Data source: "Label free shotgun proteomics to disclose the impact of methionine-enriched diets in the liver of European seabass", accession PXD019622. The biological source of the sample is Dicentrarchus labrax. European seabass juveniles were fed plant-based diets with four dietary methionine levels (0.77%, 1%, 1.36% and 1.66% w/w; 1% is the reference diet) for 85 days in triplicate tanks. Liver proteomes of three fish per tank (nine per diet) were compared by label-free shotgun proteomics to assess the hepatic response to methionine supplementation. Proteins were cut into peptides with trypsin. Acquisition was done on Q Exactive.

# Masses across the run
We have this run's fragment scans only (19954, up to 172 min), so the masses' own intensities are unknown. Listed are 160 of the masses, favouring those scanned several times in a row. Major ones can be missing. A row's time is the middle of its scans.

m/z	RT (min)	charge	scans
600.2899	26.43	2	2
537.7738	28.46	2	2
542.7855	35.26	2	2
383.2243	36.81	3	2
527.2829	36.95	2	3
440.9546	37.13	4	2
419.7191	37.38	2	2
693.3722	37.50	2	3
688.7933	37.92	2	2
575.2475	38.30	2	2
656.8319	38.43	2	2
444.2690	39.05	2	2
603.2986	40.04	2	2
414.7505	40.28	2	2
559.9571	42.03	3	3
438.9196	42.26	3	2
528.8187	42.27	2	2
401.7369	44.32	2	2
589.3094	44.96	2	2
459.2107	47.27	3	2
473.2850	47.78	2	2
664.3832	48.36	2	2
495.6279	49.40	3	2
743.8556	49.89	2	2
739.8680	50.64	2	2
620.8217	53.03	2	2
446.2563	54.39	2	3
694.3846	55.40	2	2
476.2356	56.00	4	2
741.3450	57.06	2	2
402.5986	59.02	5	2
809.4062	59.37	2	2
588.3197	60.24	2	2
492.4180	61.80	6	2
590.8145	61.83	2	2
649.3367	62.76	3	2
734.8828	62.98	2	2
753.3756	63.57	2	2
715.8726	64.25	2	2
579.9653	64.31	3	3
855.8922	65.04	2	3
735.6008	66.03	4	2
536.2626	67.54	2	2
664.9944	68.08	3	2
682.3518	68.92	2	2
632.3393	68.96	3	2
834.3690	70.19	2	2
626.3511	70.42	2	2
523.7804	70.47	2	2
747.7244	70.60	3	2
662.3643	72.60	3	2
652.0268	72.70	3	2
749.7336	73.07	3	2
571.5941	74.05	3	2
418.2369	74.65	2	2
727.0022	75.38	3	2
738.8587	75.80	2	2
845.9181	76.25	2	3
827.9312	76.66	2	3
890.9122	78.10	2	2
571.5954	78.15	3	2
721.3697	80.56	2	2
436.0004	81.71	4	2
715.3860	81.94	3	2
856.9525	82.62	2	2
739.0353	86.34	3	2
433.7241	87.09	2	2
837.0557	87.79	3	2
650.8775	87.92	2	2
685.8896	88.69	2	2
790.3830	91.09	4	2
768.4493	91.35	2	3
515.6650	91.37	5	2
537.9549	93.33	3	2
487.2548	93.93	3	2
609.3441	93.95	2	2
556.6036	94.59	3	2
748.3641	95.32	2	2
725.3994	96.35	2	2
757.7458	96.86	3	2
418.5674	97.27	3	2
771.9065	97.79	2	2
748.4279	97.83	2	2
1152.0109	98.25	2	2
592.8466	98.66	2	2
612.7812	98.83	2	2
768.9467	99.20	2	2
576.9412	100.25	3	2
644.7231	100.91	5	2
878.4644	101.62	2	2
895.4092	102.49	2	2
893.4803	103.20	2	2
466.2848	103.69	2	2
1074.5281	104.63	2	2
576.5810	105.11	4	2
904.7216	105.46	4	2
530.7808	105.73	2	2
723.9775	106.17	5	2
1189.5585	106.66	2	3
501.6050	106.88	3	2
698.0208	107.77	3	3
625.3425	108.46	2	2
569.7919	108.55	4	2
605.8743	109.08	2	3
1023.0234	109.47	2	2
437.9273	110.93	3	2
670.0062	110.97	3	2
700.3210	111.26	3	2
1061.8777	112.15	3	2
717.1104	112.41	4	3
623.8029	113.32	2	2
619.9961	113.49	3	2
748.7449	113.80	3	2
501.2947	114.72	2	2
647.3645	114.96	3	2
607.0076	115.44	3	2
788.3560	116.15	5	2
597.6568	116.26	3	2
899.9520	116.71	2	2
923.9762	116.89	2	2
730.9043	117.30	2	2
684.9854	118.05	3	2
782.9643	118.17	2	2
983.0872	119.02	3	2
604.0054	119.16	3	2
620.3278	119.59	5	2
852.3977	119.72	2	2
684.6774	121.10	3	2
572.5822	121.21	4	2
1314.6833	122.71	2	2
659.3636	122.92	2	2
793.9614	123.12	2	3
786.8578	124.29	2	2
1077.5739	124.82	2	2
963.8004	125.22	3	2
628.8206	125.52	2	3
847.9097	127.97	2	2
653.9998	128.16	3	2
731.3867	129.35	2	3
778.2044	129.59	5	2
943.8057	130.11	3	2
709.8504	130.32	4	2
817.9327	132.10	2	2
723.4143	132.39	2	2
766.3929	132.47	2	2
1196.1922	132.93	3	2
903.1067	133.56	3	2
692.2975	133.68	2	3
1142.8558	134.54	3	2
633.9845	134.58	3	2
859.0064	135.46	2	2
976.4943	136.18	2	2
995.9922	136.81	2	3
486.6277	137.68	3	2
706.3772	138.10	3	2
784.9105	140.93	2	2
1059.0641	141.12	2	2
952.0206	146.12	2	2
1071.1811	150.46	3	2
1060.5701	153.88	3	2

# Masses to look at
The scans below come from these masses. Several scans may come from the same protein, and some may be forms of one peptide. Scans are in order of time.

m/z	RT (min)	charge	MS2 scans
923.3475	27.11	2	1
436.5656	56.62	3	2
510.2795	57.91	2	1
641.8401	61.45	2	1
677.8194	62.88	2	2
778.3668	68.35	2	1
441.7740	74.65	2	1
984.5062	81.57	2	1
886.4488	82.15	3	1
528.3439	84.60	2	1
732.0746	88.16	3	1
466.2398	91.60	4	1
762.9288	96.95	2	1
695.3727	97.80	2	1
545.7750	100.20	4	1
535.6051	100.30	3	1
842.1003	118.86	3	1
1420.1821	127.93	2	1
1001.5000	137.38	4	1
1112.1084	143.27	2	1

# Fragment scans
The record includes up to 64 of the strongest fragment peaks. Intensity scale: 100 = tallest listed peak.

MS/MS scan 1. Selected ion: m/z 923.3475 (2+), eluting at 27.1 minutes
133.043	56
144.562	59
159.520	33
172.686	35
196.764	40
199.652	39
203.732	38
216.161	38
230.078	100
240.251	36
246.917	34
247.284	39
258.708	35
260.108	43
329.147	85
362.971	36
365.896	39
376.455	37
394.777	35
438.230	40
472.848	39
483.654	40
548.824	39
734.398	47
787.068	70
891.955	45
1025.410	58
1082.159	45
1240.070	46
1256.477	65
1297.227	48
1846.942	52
Peak identities: 1025.410 is y_8 | 1256.477 is y_10 | 230.078 is b_2 | 329.147 is b_3 | 133.043 is Imm-C(cam)
Proposed peptide: NDVC[+57.0215]TC[+57.0215]AEENC[+57.0215]SMQK (confidence 0.90)
Source protein: Complement component c3-1 (C3, F8R8R0)

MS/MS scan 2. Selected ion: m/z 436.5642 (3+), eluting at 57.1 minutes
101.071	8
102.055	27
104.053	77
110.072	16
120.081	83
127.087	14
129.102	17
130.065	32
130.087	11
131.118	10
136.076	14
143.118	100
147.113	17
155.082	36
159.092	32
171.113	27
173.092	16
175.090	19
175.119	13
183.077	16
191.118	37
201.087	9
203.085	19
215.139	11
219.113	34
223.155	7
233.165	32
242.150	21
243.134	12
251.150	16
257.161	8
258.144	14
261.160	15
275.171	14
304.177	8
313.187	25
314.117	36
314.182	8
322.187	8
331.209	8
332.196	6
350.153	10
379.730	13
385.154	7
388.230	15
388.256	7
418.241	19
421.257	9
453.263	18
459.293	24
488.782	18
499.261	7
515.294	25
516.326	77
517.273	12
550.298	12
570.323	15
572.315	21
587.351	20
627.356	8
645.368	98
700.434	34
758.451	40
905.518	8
Peak identities: 147.113 is y_1 | 516.326 is y_5 | 645.368 is y_6 | 758.451 is y_7 | 379.730 is y_7^2+ | 905.518 is y_8 | 453.263 is y_8^2+ | 488.782 is y_9^2+ | 201.087 is b_2 | 129.102 is y_1-H2O | 130.087 is y_1-NH3 | 627.356 is y_6-H2O | 314.182 is y_6-H2O^2+ | 183.077 is b_2-H2O | 314.117 is b_3-H2O | 385.154 is b_4-H2O | 102.055 is a_1 | 173.092 is a_2 | 175.090 is internal-AM-CO | 191.118 is internal-AF-CO | 203.085 is internal-AM | 215.139 is internal-LE-CO | 219.113 is internal-AF | 233.165 is internal-FL-CO | 243.134 is internal-LE | 261.160 is internal-FL | 332.196 is internal-AFL | 350.153 is internal-MAF | 104.053 is Imm-M | 120.081 is Imm-F
Proposed peptide: EAMAFLEGGVRK (confidence 0.99)
Source protein: Medium-chain acyl-CoA ligase ACSF2, mitochondrial (acsf2, A0A8C4DFY0)
Probable second peptide in the scan: GILQAIQK/2 at m/z 435.77, with 171.113 is b_2 | 275.171 is y_2 | 388.256 is y_3 | 459.293 is y_4 | 587.351 is y_5 | 700.434 is y_6

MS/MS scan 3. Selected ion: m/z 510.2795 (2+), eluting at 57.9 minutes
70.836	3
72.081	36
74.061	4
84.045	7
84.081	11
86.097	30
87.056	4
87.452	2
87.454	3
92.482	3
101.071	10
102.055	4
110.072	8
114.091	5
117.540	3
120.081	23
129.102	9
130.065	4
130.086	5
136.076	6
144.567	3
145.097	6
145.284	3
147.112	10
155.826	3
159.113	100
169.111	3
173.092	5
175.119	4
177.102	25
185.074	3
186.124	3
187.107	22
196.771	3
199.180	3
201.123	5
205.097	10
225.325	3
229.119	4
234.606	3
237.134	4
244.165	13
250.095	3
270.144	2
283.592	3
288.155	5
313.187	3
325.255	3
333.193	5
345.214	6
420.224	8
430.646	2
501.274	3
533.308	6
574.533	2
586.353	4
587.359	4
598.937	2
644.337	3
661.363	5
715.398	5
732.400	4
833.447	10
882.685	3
Peak identities: 147.112 is y_1 | 333.193 is y_2 | 420.224 is y_3 | 533.308 is y_4 | 661.363 is y_5 | 732.400 is y_6 | 833.447 is y_7 | 187.107 is b_2 | 288.155 is b_3 | 129.102 is y_1-H2O | 130.086 is y_1-NH3 | 644.337 is y_5-NH3 | 270.144 is b_3-H2O | 159.113 is a_2 | 501.274 is prec-H2O^2+ | 145.097 is internal-TA-CO | 173.092 is internal-TA | 201.123 is internal-VT | 313.187 is internal-AQL | 72.081 is Imm-V | 74.061 is Imm-T | 84.045 is Imm-Q-NH3 | 84.081 is Imm-K-NH3 | 86.097 is Imm-L/I | 101.071 is Imm-Q
Proposed peptide: SVTAQLSWK (confidence 0.99)
Source protein: Epidermal growth factor receptor pathway substrate 15 (A0A8C4IVS3)

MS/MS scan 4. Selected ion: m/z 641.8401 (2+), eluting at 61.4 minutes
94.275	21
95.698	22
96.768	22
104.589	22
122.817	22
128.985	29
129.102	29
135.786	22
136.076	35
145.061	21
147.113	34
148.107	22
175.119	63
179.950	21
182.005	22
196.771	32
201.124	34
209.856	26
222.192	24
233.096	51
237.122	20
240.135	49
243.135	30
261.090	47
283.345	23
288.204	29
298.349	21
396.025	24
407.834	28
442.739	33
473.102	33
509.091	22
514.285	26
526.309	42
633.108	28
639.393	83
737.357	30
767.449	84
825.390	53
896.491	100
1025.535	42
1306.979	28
Peak identities: 175.119 is y_1 | 288.204 is y_2 | 526.309 is y_4 | 639.393 is y_5 | 767.449 is y_6 | 896.491 is y_7 | 1025.535 is y_8 | 145.061 is b_2 | 240.135 is b_3-H2O
Proposed peptide: GSLEEQLTHIR (confidence 0.99)
Source protein: Epidermal growth factor receptor pathway substrate 15 (A0A8C4IVS3)

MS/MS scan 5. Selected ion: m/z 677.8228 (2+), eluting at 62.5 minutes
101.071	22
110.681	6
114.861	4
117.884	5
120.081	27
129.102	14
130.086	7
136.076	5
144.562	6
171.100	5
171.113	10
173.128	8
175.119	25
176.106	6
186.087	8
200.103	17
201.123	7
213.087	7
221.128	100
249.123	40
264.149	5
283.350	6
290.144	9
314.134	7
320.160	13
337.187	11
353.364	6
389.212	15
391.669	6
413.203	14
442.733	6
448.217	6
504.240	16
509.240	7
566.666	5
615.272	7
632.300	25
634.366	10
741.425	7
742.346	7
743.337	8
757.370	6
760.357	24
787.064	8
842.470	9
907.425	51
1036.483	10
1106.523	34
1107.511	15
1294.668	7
Peak identities: 175.119 is y_1 | 290.144 is y_2 | 389.212 is y_3 | 504.240 is y_4 | 632.300 is y_5 | 760.357 is y_6 | 907.425 is y_7 | 1106.523 is y_9 | 249.123 is b_2 | 320.160 is b_3 | 448.217 is b_4 | 615.272 is y_5-NH3 | 742.346 is y_6-H2O | 743.337 is y_6-NH3 | 509.240 is y_8-H2O^2+ | 221.128 is a_2 | 200.103 is internal-AQ | 101.071 is Imm-Q | 120.081 is Imm-F
Proposed peptide: TFAQFQQDVDR (confidence 0.99)
Source protein: Medium-chain acyl-CoA ligase ACSF2, mitochondrial (acsf2, A0A8C4DFY0)

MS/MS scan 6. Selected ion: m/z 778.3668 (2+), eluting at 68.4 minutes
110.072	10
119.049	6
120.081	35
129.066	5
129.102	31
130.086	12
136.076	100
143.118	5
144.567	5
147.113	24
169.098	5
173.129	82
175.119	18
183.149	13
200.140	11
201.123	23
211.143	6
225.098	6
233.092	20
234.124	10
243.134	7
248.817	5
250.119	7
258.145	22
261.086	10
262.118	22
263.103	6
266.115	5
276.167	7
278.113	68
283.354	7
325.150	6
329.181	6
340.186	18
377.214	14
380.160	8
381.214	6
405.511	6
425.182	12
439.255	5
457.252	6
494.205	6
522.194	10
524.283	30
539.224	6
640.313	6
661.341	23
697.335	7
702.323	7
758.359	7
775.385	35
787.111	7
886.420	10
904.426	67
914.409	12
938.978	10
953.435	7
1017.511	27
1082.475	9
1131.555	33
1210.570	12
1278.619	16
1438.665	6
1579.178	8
Peak identities: 175.119 is y_1 | 276.167 is y_2 | 377.214 is y_3 | 524.283 is y_4 | 661.341 is y_5 | 775.385 is y_6 | 904.426 is y_7 | 1017.511 is y_8 | 1131.555 is y_9 | 1278.619 is y_10 | 278.113 is b_2 | 425.182 is b_3 | 539.224 is b_4 | 758.359 is y_6-NH3 | 886.420 is y_7-H2O | 261.086 is b_2-NH3 | 522.194 is b_4-NH3 | 250.119 is a_2 | 234.124 is internal-NF-CO | 243.134 is internal-IE | 262.118 is internal-NF | 110.072 is Imm-H | 120.081 is Imm-F | 136.076 is Imm-Y
Proposed peptide: YNFNIENHFTTR (confidence 0.99)
Source protein: Complement component c3-1 (C3, F8R8R0)

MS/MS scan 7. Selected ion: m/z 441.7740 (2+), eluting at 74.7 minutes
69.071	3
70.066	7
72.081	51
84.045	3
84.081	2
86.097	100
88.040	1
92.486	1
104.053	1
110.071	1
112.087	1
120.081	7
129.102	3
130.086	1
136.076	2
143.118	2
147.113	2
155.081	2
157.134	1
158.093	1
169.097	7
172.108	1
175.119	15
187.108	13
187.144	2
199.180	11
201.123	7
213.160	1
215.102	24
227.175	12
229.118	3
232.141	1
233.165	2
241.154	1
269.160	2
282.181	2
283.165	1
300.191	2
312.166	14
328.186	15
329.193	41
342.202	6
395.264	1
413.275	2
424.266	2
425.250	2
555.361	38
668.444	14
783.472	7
Peak identities: 175.119 is y_1 | 232.141 is y_2 | 329.193 is y_3 | 555.361 is y_5 | 668.444 is y_6 | 783.472 is y_7 | 215.102 is b_2 | 328.186 is b_3 | 158.093 is y_1-NH3 | 312.166 is y_3-NH3 | 424.266 is y_4-H2O | 425.250 is y_4-NH3 | 187.108 is a_2 | 300.191 is a_3 | 155.081 is internal-PG | 199.180 is internal-IL-CO | 201.123 is internal-DI-CO | 227.175 is internal-IL | 229.118 is internal-DI | 342.202 is internal-DIL | 70.066 is Imm-P | 72.081 is Imm-V | 86.097 is Imm-L/I | 88.040 is Imm-D | 112.087 is Imm-R-NH3
Proposed peptide: VDILLPGR (confidence 0.99)
Source protein: Complement component c3-1 (C3, F8R8R0)

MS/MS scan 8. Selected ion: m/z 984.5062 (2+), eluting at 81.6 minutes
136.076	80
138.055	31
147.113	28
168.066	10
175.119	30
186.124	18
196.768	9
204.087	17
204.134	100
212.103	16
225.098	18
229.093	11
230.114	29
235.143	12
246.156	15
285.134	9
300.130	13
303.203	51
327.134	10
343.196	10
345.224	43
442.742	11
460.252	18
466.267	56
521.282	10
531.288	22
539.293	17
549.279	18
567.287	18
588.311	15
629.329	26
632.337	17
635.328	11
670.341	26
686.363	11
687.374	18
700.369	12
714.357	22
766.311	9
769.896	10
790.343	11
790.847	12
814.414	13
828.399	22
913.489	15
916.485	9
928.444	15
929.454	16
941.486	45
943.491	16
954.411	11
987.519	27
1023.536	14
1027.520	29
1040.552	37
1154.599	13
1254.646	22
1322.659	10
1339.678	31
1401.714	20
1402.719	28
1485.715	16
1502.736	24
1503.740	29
Peak identities: 147.113 is y_1 | 204.134 is y_2 | 303.203 is y_3 | 466.267 is y_4 | 629.329 is y_5 | 700.369 is y_6 | 814.414 is y_7 | 928.444 is y_8 | 1027.520 is y_9 | 1254.646 is y_11 | 1401.714 is y_12 | 769.896 is y_13^2+ | 230.114 is b_3 | 343.196 is b_4 | 567.287 is b_6 | 714.357 is b_7 | 828.399 is b_8 | 941.486 is b_9 | 1040.552 is b_10 | 1154.599 is b_11 | 1339.678 is b_13 | 670.341 is b_13^2+ | 1502.736 is b_14 | 186.124 is y_2-H2O | 212.103 is b_3-H2O | 549.279 is b_6-H2O | 1023.536 is b_10-NH3 | 1322.659 is b_13-NH3 | 1485.715 is b_14-NH3 | 539.293 is a_6 | 686.363 is a_7 | 913.489 is a_9 | 225.098 is internal-SH | 229.093 is internal-NN | 285.134 is internal-HF | 300.130 is internal-NNA | 327.134 is internal-YY | 136.076 is Imm-Y | 929.454 is y_8 iso1 | 1402.719 is y_12 iso1 | 1503.740 is b_14 iso1
Proposed peptide: GATLSHFNIVNNAYYVGK (confidence 0.99)
Source protein: Medium-chain acyl-CoA ligase ACSF2, mitochondrial (acsf2, A0A8C4DFY0)

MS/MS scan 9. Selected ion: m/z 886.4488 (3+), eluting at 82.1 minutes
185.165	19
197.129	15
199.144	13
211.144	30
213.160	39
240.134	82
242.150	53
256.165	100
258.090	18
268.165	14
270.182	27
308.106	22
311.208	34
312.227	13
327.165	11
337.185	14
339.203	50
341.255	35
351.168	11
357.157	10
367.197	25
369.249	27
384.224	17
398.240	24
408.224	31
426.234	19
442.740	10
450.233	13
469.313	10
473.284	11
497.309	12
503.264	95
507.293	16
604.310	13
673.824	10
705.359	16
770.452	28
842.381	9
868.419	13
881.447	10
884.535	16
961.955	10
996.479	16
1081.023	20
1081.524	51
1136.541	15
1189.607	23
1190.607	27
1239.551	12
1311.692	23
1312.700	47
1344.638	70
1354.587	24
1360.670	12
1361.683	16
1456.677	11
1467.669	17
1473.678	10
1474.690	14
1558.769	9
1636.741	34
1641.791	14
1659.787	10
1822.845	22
Peak identities: 503.264 is y_4 | 604.310 is y_5 | 705.359 is y_6 | 868.419 is y_7 | 996.479 is y_8 | 1344.638 is y_11 | 1473.678 is y_12 | 1636.741 is y_13 | 1822.845 is y_15 | 1081.023 is y_19^2+ | 256.165 is b_3 | 369.249 is b_4 | 497.309 is b_5 | 1136.541 is y_20-NH3^2+ | 341.255 is a_4 | 469.313 is a_5 | 240.134 is internal-PAA | 242.150 is internal-AAV | 270.182 is internal-GVL | 339.203 is internal-LQP | 357.157 is internal-PC[+57.0215]V | 398.240 is internal-GVLQ | 426.234 is internal-PAAVS | 1474.690 is y_12 iso1
Proposed peptide: VGVLQPAAVSVYEPNHQYTTPC[+57.0215]VK (confidence 0.99)
Source protein: Complement component c3-1 (C3, F8R8R0)

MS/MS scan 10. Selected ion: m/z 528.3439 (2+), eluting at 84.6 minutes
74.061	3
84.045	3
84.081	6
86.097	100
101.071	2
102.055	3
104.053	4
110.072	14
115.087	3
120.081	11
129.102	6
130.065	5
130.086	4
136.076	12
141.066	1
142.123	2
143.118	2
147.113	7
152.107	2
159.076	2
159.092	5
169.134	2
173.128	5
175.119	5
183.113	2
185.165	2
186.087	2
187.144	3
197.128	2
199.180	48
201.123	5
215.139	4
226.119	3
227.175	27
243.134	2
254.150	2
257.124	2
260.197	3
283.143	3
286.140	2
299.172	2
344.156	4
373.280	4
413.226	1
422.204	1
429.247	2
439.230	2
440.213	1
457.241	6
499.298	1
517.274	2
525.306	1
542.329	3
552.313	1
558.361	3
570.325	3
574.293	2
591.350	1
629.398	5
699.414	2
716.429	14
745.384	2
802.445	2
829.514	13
Peak identities: 147.113 is y_1 | 260.197 is y_2 | 373.280 is y_3 | 558.361 is y_5 | 629.398 is y_6 | 716.429 is y_7 | 829.514 is y_8 | 227.175 is b_2 | 129.102 is y_1-H2O | 130.086 is y_1-NH3 | 199.180 is a_2 | 141.066 is internal-SA-H2O | 159.076 is internal-SA | 173.128 is internal-LS-CO | 183.113 is internal-LS-H2O | 186.087 is internal-GQ | 201.123 is internal-LS | 257.124 is internal-AGQ | 299.172 is internal-GQI | 344.156 is internal-SAGQ | 84.045 is Imm-Q-NH3 | 84.081 is Imm-K-NH3 | 86.097 is Imm-L/I | 101.071 is Imm-Q
Proposed peptide: LLLSAGQIIK (confidence 0.99)
Source protein: WD repeat domain 43 (wdr43, A0A8C4NTQ6)

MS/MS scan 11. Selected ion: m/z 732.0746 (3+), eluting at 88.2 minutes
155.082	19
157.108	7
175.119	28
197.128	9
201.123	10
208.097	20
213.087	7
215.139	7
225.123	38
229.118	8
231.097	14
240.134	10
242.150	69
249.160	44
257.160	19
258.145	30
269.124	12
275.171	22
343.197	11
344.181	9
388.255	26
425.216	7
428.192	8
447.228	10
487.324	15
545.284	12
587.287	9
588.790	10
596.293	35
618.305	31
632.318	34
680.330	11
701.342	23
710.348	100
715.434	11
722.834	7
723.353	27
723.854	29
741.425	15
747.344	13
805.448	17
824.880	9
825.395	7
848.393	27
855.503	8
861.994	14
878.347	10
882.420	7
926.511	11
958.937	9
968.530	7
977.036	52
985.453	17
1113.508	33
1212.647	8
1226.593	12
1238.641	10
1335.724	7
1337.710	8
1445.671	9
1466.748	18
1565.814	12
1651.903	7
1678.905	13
Peak identities: 275.171 is y_2 | 388.255 is y_3 | 487.324 is y_4 | 715.434 is y_6 | 1212.647 is y_11 | 805.448 is y_14^2+ | 861.994 is y_15^2+ | 926.511 is y_16^2+ | 977.036 is y_17^2+ | 242.150 is b_2 | 343.197 is b_3 | 257.160 is y_2-H2O | 258.145 is y_2-NH3 | 968.530 is y_17-NH3^2+ | 225.123 is b_2-NH3 | 344.181 is internal-TEL
Proposed peptide: LQTELLQRPGVEDVEVLQK (confidence 0.99)
Source protein: Early endosome antigen 1 (eea1, A0A8C4NWS6)

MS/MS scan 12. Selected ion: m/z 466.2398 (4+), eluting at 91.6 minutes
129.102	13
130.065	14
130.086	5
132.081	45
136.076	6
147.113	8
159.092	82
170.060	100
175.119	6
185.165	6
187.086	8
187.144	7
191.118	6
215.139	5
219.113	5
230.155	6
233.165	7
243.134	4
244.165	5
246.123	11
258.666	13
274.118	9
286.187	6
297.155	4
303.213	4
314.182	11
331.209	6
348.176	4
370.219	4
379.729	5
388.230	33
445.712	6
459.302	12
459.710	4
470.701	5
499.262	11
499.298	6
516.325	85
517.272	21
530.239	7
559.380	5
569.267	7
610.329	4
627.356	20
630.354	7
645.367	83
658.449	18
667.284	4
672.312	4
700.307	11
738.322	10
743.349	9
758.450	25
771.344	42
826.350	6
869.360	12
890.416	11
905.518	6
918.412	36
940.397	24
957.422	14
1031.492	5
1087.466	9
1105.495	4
Compared with scan 2, this peptide measures about 554.26 Da heavier. Recurring here: that scan's y_1, y_5, y_6, y_7, y_7^2+ and y_8.
Peak identities: 147.113 is y_1 | 303.213 is y_2 | 459.302 is y_4 | 230.155 is y_4^2+ | 516.325 is y_5 | 258.666 is y_5^2+ | 645.367 is y_6 | 758.450 is y_7 | 379.729 is y_7^2+ | 905.518 is y_8 | 957.422 is b_8 | 129.102 is y_1-H2O | 130.086 is y_1-NH3 | 286.187 is y_2-NH3 | 499.298 is y_5-NH3 | 627.356 is y_6-H2O | 314.182 is y_6-H2O^2+ | 667.284 is b_5-NH3 | 738.322 is b_6-NH3 | 869.360 is b_7-NH3 | 940.397 is b_8-NH3 | 470.701 is b_8-NH3^2+ | 1087.466 is b_9-NH3 | 191.118 is internal-AF-CO | 215.139 is internal-LE-CO | 219.113 is internal-AF | 243.134 is internal-LE | 370.219 is internal-GGVR | 569.267 is internal-PDREA | 700.307 is internal-PDREAM | 159.092 is Imm-W
Proposed peptide: WPDREAMAFLEGGVRK (confidence 0.90)
Source protein: Medium-chain acyl-CoA ligase ACSF2, mitochondrial (acsf2, A0A8C4DFY0)

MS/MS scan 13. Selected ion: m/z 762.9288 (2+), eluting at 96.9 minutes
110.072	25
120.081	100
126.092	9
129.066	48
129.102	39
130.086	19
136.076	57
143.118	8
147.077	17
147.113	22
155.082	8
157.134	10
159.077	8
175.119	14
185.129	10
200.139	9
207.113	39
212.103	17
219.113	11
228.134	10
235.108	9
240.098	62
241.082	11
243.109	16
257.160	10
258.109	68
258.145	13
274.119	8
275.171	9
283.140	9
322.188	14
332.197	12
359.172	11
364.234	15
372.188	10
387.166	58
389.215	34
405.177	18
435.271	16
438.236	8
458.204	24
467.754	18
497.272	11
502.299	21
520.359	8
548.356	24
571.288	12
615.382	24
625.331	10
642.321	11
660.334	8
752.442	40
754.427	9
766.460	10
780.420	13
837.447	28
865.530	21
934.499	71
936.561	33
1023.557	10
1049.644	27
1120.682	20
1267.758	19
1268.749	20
Peak identities: 147.113 is y_1 | 275.171 is y_2 | 389.215 is y_3 | 502.299 is y_4 | 615.382 is y_5 | 752.442 is y_6 | 865.530 is y_7 | 936.561 is y_8 | 1049.644 is y_9 | 1120.682 is y_10 | 1267.758 is y_11 | 258.109 is b_2 | 405.177 is b_3 | 660.334 is b_6 | 1023.557 is b_9 | 129.102 is y_1-H2O | 130.086 is y_1-NH3 | 257.160 is y_2-H2O | 258.145 is y_2-NH3 | 372.188 is y_3-NH3 | 240.098 is b_2-H2O | 241.082 is b_2-NH3 | 387.166 is b_3-H2O | 458.204 is b_4-H2O | 571.288 is b_5-H2O | 642.321 is b_6-H2O | 754.427 is prec-NH3^2+ | 157.134 is internal-AL-CO | 185.129 is internal-AL | 200.139 is internal-IN-CO | 219.113 is internal-FA | 228.134 is internal-IN | 243.109 is internal-NQ | 322.188 is internal-ALH | 332.197 is internal-FAL | 364.234 is internal-LHL | 435.271 is internal-LALH | 110.072 is Imm-H | 120.081 is Imm-F
Proposed peptide: EQFALALHLINQK (confidence 0.99)
Source protein: Epidermal growth factor receptor pathway substrate 15 (A0A8C4IVS3)

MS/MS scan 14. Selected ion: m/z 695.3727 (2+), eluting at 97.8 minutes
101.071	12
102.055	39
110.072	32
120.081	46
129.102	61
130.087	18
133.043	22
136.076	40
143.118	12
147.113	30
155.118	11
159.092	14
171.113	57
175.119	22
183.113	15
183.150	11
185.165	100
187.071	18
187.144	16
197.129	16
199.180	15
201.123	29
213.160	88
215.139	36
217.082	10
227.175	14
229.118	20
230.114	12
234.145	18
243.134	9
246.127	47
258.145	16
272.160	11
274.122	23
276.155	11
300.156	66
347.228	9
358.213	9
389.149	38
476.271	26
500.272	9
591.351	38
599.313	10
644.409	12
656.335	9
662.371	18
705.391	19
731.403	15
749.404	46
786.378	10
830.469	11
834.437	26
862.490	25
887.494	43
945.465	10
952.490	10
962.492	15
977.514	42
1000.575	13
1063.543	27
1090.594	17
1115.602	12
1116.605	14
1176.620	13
Peak identities: 147.113 is y_1 | 276.155 is y_2 | 476.271 is y_4 | 662.371 is y_6 | 749.404 is y_7 | 862.490 is y_8 | 977.514 is y_9 | 1090.594 is y_10 | 171.113 is b_2 | 300.156 is b_3 | 129.102 is y_1-H2O | 130.087 is y_1-NH3 | 258.145 is y_2-H2O | 143.118 is a_2 | 272.160 is a_3 | 102.055 is Imm-E
Proposed peptide: LGEIDLSSVSIEK (confidence 0.90)
Source protein: WD repeat domain 43 (wdr43, A0A8C4NTQ6)

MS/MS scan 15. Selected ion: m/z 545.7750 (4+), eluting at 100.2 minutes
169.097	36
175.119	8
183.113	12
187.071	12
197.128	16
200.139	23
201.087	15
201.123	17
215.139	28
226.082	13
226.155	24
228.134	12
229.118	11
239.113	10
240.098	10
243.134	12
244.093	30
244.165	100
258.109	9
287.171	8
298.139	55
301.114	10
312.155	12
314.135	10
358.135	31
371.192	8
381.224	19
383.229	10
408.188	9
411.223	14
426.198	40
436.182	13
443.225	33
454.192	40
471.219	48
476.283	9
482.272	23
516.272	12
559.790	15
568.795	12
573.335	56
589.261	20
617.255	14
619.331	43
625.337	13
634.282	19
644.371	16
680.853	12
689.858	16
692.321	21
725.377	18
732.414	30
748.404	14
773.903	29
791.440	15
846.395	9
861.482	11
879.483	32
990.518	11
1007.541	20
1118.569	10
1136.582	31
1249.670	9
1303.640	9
Peak identities: 244.165 is y_2 | 381.224 is y_3 | 482.272 is y_4 | 619.331 is y_5 | 732.414 is y_6 | 879.483 is y_7 | 1007.541 is y_8 | 1136.582 is y_9 | 568.795 is y_9^2+ | 1249.670 is y_10 | 625.337 is y_10^2+ | 689.858 is y_11^2+ | 725.377 is y_12^2+ | 773.903 is y_13^2+ | 516.272 is y_13^3+ | 244.093 is b_3 | 358.135 is b_4 | 471.219 is b_5 | 634.282 is b_6 | 226.155 is y_2-H2O | 990.518 is y_8-NH3 | 1118.569 is y_9-H2O | 559.790 is y_9-H2O^2+ | 680.853 is y_11-H2O^2+ | 226.082 is b_3-H2O | 454.192 is b_5-NH3 | 617.255 is b_6-NH3 | 443.225 is a_5 | 169.097 is internal-PA | 187.071 is internal-GE | 200.139 is internal-NI-CO | 201.087 is internal-AE | 215.139 is internal-EI-CO | 228.134 is internal-NI | 239.113 is internal-HT | 240.098 is internal-EQ-H2O | 243.134 is internal-EI | 258.109 is internal-EQ | 298.139 is internal-PAE | 301.114 is internal-GEN | 371.192 is internal-IEQ | 411.223 is internal-PAEI
Proposed peptide: GGENIYPAEIEQFLHTHPK (confidence 0.99)
Source protein: Medium-chain acyl-CoA ligase ACSF2, mitochondrial (acsf2, A0A8C4DFY0)

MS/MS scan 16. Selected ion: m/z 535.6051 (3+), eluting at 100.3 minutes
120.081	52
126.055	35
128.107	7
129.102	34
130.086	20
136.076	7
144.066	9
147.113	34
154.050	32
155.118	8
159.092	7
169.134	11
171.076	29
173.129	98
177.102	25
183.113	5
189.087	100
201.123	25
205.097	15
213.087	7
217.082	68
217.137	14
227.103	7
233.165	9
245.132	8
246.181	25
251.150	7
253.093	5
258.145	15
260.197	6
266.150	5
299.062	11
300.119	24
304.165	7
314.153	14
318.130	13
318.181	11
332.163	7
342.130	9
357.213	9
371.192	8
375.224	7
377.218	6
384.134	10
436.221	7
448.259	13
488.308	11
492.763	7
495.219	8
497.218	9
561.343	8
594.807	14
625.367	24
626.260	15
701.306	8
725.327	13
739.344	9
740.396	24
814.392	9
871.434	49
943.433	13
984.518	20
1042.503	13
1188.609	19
Peak identities: 147.113 is y_1 | 246.181 is y_2 | 375.224 is y_3 | 488.308 is y_4 | 625.367 is y_5 | 740.396 is y_6 | 871.434 is y_7 | 436.221 is y_7^2+ | 984.518 is y_8 | 492.763 is y_8^2+ | 1188.609 is y_10 | 594.807 is y_10^2+ | 217.082 is b_2 | 318.130 is b_3 | 129.102 is y_1-H2O | 130.086 is y_1-NH3 | 357.213 is y_3-H2O | 300.119 is b_3-H2O | 189.087 is a_2 | 173.129 is internal-TV-CO | 177.102 is internal-GF-CO | 183.113 is internal-TV-H2O | 201.123 is internal-TV | 205.097 is internal-GF | 217.137 is internal-IM-CO | 245.132 is internal-IM | 251.150 is internal-HL | 253.093 is internal-DH | 258.145 is internal-TVG | 304.165 is internal-VGF | 318.181 is internal-GFI | 384.134 is internal-MDH | 495.219 is internal-DHLE | 497.218 is internal-IMDH | 120.081 is Imm-F
Proposed peptide: SETVGFIMDHLEVK (confidence 0.99)
Source protein: Medium-chain acyl-CoA ligase ACSF2, mitochondrial (acsf2, A0A8C4DFY0)

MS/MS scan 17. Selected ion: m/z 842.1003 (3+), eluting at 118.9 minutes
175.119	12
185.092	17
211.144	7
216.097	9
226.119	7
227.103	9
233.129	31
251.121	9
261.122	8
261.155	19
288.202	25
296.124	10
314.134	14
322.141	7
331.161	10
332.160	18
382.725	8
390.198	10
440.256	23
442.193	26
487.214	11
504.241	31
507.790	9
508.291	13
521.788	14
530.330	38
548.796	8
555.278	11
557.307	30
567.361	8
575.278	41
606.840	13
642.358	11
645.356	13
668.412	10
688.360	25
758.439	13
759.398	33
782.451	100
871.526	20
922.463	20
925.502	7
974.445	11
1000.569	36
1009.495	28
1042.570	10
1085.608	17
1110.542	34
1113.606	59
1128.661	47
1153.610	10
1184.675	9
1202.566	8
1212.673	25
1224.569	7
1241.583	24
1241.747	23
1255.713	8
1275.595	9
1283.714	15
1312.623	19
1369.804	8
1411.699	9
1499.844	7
Peak identities: 261.155 is y_2 | 390.198 is y_3 | 504.241 is y_4 | 575.278 is y_5 | 688.360 is y_6 | 759.398 is y_7 | 922.463 is y_8 | 1009.495 is y_9 | 1110.542 is y_10 | 1241.583 is y_11 | 1312.623 is y_12 | 1411.699 is y_13 | 567.361 is b_5 | 668.412 is b_6 | 782.451 is b_7 | 440.256 is b_8^2+ | 1042.570 is b_9 | 521.788 is b_9^2+ | 1113.606 is b_10 | 557.307 is b_10^2+ | 1212.673 is b_11 | 606.840 is b_11^2+ | 1283.714 is b_12 | 642.358 is b_12^2+ | 487.214 is y_4-NH3 | 175.119 is b_3-H2O^2+ | 382.725 is b_7-H2O^2+ | 548.796 is b_10-NH3^2+ | 1085.608 is a_10 | 1184.675 is a_11 | 1255.713 is a_12 | 185.092 is internal-PS | 211.144 is internal-LP | 216.097 is internal-TN | 233.129 is internal-PY-CO | 261.122 is internal-PY | 322.141 is internal-SYA | 332.160 is internal-PYA
Proposed peptide: RLPSLTNPYAVAMTSYALANENK (confidence 0.99)
Source protein: Complement component c3-1 (C3, F8R8R0)

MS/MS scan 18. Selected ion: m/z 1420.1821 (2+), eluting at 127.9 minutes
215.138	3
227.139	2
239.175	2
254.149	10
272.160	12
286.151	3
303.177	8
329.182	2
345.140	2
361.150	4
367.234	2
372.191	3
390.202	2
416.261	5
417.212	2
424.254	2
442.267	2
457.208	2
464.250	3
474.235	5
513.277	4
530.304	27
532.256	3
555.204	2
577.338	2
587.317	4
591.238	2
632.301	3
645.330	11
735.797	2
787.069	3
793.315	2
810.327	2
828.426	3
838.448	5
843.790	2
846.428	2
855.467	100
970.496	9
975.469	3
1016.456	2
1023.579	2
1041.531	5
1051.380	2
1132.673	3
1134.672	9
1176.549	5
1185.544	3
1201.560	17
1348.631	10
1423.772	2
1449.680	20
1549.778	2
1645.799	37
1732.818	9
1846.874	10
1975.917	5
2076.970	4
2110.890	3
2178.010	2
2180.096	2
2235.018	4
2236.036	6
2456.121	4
Peak identities: 303.177 is y_2 | 416.261 is y_3 | 530.304 is y_4 | 645.330 is y_5 | 855.467 is y_7 | 970.496 is y_8 | 1041.531 is y_9 | 1201.560 is y_10 | 1348.631 is y_11 | 1449.680 is y_12 | 1645.799 is y_14 | 1732.818 is y_15 | 1846.874 is y_16 | 1975.917 is y_17 | 2076.970 is y_18 | 2178.010 is y_19 | 2235.018 is y_20 | 272.160 is b_3 | 442.267 is b_5 | 286.151 is y_2-NH3 | 513.277 is y_4-NH3 | 838.448 is y_7-NH3 | 254.149 is b_3-H2O | 367.234 is b_4-H2O | 424.254 is b_5-H2O | 587.317 is b_6-H2O | 846.428 is b_9-H2O | 975.469 is b_10-H2O | 1176.549 is b_12-H2O | 215.138 is internal-IT | 345.140 is internal-TEN | 2236.036 is y_20 iso1
Proposed peptide: GITIGYGTTENSPVTFC[+57.0215]ADPLDNIQR (confidence 0.99)
Source protein: Medium-chain acyl-CoA ligase ACSF2, mitochondrial (acsf2, A0A8C4DFY0)

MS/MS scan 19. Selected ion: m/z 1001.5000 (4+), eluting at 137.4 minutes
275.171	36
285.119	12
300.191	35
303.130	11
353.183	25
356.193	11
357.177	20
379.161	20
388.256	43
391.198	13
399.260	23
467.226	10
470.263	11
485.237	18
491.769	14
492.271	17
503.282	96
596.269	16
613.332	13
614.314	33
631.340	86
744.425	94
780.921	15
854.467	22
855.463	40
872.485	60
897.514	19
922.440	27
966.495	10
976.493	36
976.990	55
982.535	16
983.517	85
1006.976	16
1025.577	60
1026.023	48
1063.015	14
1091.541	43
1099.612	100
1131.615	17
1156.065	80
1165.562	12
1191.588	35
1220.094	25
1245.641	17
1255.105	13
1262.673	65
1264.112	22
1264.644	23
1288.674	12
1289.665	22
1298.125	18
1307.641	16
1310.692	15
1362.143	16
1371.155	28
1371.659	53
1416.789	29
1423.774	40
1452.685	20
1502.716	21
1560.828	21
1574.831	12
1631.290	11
Peak identities: 275.171 is y_2 | 388.256 is y_3 | 503.282 is y_4 | 631.340 is y_5 | 744.425 is y_6 | 872.485 is y_7 | 1099.612 is y_9 | 1262.673 is y_10 | 300.191 is b_3 | 399.260 is b_4 | 897.514 is b_8 | 1025.577 is b_9 | 1310.692 is b_12 | 1423.774 is b_13 | 1560.828 is b_14 | 780.921 is b_14^2+ | 976.493 is b_17^2+ | 1026.023 is b_18^2+ | 1091.541 is b_19^2+ | 1156.065 is b_20^2+ | 1191.588 is b_21^2+ | 1220.094 is b_22^2+ | 1371.155 is b_25^2+ | 1452.685 is b_26^2+ | 613.332 is y_5-H2O | 614.314 is y_5-NH3 | 855.463 is y_7-NH3 | 982.535 is y_8-H2O | 983.517 is y_8-NH3 | 491.769 is y_8-H2O^2+ | 1245.641 is y_10-NH3 | 1255.105 is b_23-NH3^2+ | 1298.125 is b_24-H2O^2+ | 1362.143 is b_25-H2O^2+ | 285.119 is internal-SSQ-H2O | 303.130 is internal-SSQ | 356.193 is internal-VQQ | 357.177 is internal-LQD | 379.161 is internal-SQY | 391.198 is internal-QYV | 470.263 is internal-LQDL | 485.237 is internal-QLQD | 492.271 is y_8-H2O^2+ iso1 | 976.990 is b_17^2+ iso1 | 1371.659 is b_25^2+ iso1
Proposed peptide: SVIVLDNRQPGMLHFEDVMEAGSSQYVQQLQDLQK (confidence 0.99)
Source protein: Medium-chain acyl-CoA ligase ACSF2, mitochondrial (acsf2, A0A8C4DFY0)

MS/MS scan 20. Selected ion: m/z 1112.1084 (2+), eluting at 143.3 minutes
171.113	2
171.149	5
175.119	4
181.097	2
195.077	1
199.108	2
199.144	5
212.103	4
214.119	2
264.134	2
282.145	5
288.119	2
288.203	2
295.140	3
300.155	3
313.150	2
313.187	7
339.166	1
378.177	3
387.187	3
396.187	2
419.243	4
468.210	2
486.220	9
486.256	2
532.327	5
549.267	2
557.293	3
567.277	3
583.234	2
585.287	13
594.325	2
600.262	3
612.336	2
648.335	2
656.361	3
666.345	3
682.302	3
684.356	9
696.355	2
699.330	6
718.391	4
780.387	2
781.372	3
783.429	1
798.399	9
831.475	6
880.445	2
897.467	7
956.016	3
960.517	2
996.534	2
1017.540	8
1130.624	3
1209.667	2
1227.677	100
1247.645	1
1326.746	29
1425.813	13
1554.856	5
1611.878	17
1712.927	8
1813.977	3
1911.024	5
Peak identities: 175.119 is y_1 | 288.203 is y_2 | 419.243 is y_3 | 532.327 is y_4 | 718.391 is y_6 | 831.475 is y_7 | 960.517 is y_8 | 1017.540 is y_9 | 1130.624 is y_10 | 1227.677 is y_11 | 1326.746 is y_12 | 1425.813 is y_13 | 1554.856 is y_14 | 1611.878 is y_15 | 1712.927 is y_16 | 1813.977 is y_17 | 1911.024 is y_18 | 956.016 is y_18^2+ | 199.144 is b_2 | 313.187 is b_3 | 612.336 is b_6 | 798.399 is b_8 | 897.467 is b_9 | 996.534 is b_10 | 1209.667 is y_11-H2O | 594.325 is b_6-H2O | 780.387 is b_8-H2O | 781.372 is b_8-NH3 | 880.445 is b_9-NH3 | 171.149 is a_2 | 171.113 is internal-LG | 181.097 is internal-PT-H2O | 199.108 is internal-PT | 212.103 is internal-NP | 214.119 is internal-VN | 282.145 is internal-PTT-H2O | 288.119 is internal-TGE | 295.140 is internal-NPT-H2O | 300.155 is internal-PTT | 313.150 is internal-NPT | 387.187 is internal-TGEV | 486.220 is internal-PTTGE | 585.287 is internal-PTTGEV
Proposed peptide: VVNPTTGEVVPLGELGEIMIR (confidence 0.99)
Source protein: Medium-chain acyl-CoA ligase ACSF2, mitochondrial (acsf2, A0A8C4DFY0)

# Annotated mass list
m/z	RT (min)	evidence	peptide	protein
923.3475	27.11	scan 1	NDVC[+57.0215]TC[+57.0215]AEENC[+57.0215]SMQK	Complement component c3-1 (F8R8R0)
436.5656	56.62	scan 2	EAMAFLEGGVRK	acsf2
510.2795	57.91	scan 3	SVTAQLSWK	Epidermal growth factor receptor pathway substrate 15 (A0A8C4IVS3)
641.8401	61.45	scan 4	GSLEEQLTHIR	Epidermal growth factor receptor pathway substrate 15 (A0A8C4IVS3)
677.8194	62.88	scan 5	TFAQFQQDVDR	acsf2
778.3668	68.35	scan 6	YNFNIENHFTTR	Complement component c3-1 (F8R8R0)
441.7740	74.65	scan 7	VDILLPGR	Complement component c3-1 (F8R8R0)
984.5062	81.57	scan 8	GATLSHFNIVNNAYYVGK	acsf2
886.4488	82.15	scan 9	VGVLQPAAVSVYEPNHQYTTPC[+57.0215]VK	Complement component c3-1 (F8R8R0)
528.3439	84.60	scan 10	LLLSAGQIIK	wdr43
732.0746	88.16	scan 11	LQTELLQRPGVEDVEVLQK	eea1
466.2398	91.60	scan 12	WPDREAMAFLEGGVRK	acsf2
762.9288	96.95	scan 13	EQFALALHLINQK	Epidermal growth factor receptor pathway substrate 15 (A0A8C4IVS3)
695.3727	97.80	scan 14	LGEIDLSSVSIEK	wdr43
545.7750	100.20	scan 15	GGENIYPAEIEQFLHTHPK	acsf2
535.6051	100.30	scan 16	SETVGFIMDHLEVK	acsf2
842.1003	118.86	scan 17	RLPSLTNPYAVAMTSYALANENK	Complement component c3-1 (F8R8R0)
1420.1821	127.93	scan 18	GITIGYGTTENSPVTFC[+57.0215]ADPLDNIQR	acsf2
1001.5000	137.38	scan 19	SVIVLDNRQPGMLHFEDVMEAGSSQYVQQLQDLQK	acsf2
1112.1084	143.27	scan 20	VVNPTTGEVVPLGELGEIMIR	acsf2

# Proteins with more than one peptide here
- Scans 1, 6, 7, 9 and 17: 5 peptides of Complement component c3-1 (C3, F8R8R0). These scans cover residues 1169-1191, 1283-1290, 1296-1307, 1452-1475 and 1492-1506 of its 1653 residues.
- Scans 2, 5, 8, 12, 15, 16, 18, 19 and 20: 9 peptides of Medium-chain acyl-CoA ligase ACSF2, mitochondrial (acsf2, A0A8C4DFY0). These scans cover residues 53-79, 183-217, 239-256, 368-393, 395-429 and 481-499 of its 573 residues.
- Scans 3, 4 and 13: 3 peptides of Epidermal growth factor receptor pathway substrate 15 (A0A8C4IVS3). These scans cover residues 314-326, 439-449 and 538-546 of its 1034 residues.
- Scans 10 and 14: 2 peptides of WD repeat domain 43 (wdr43, A0A8C4NTQ6). These scans cover residues 175-184 and 422-434 of its 653 residues.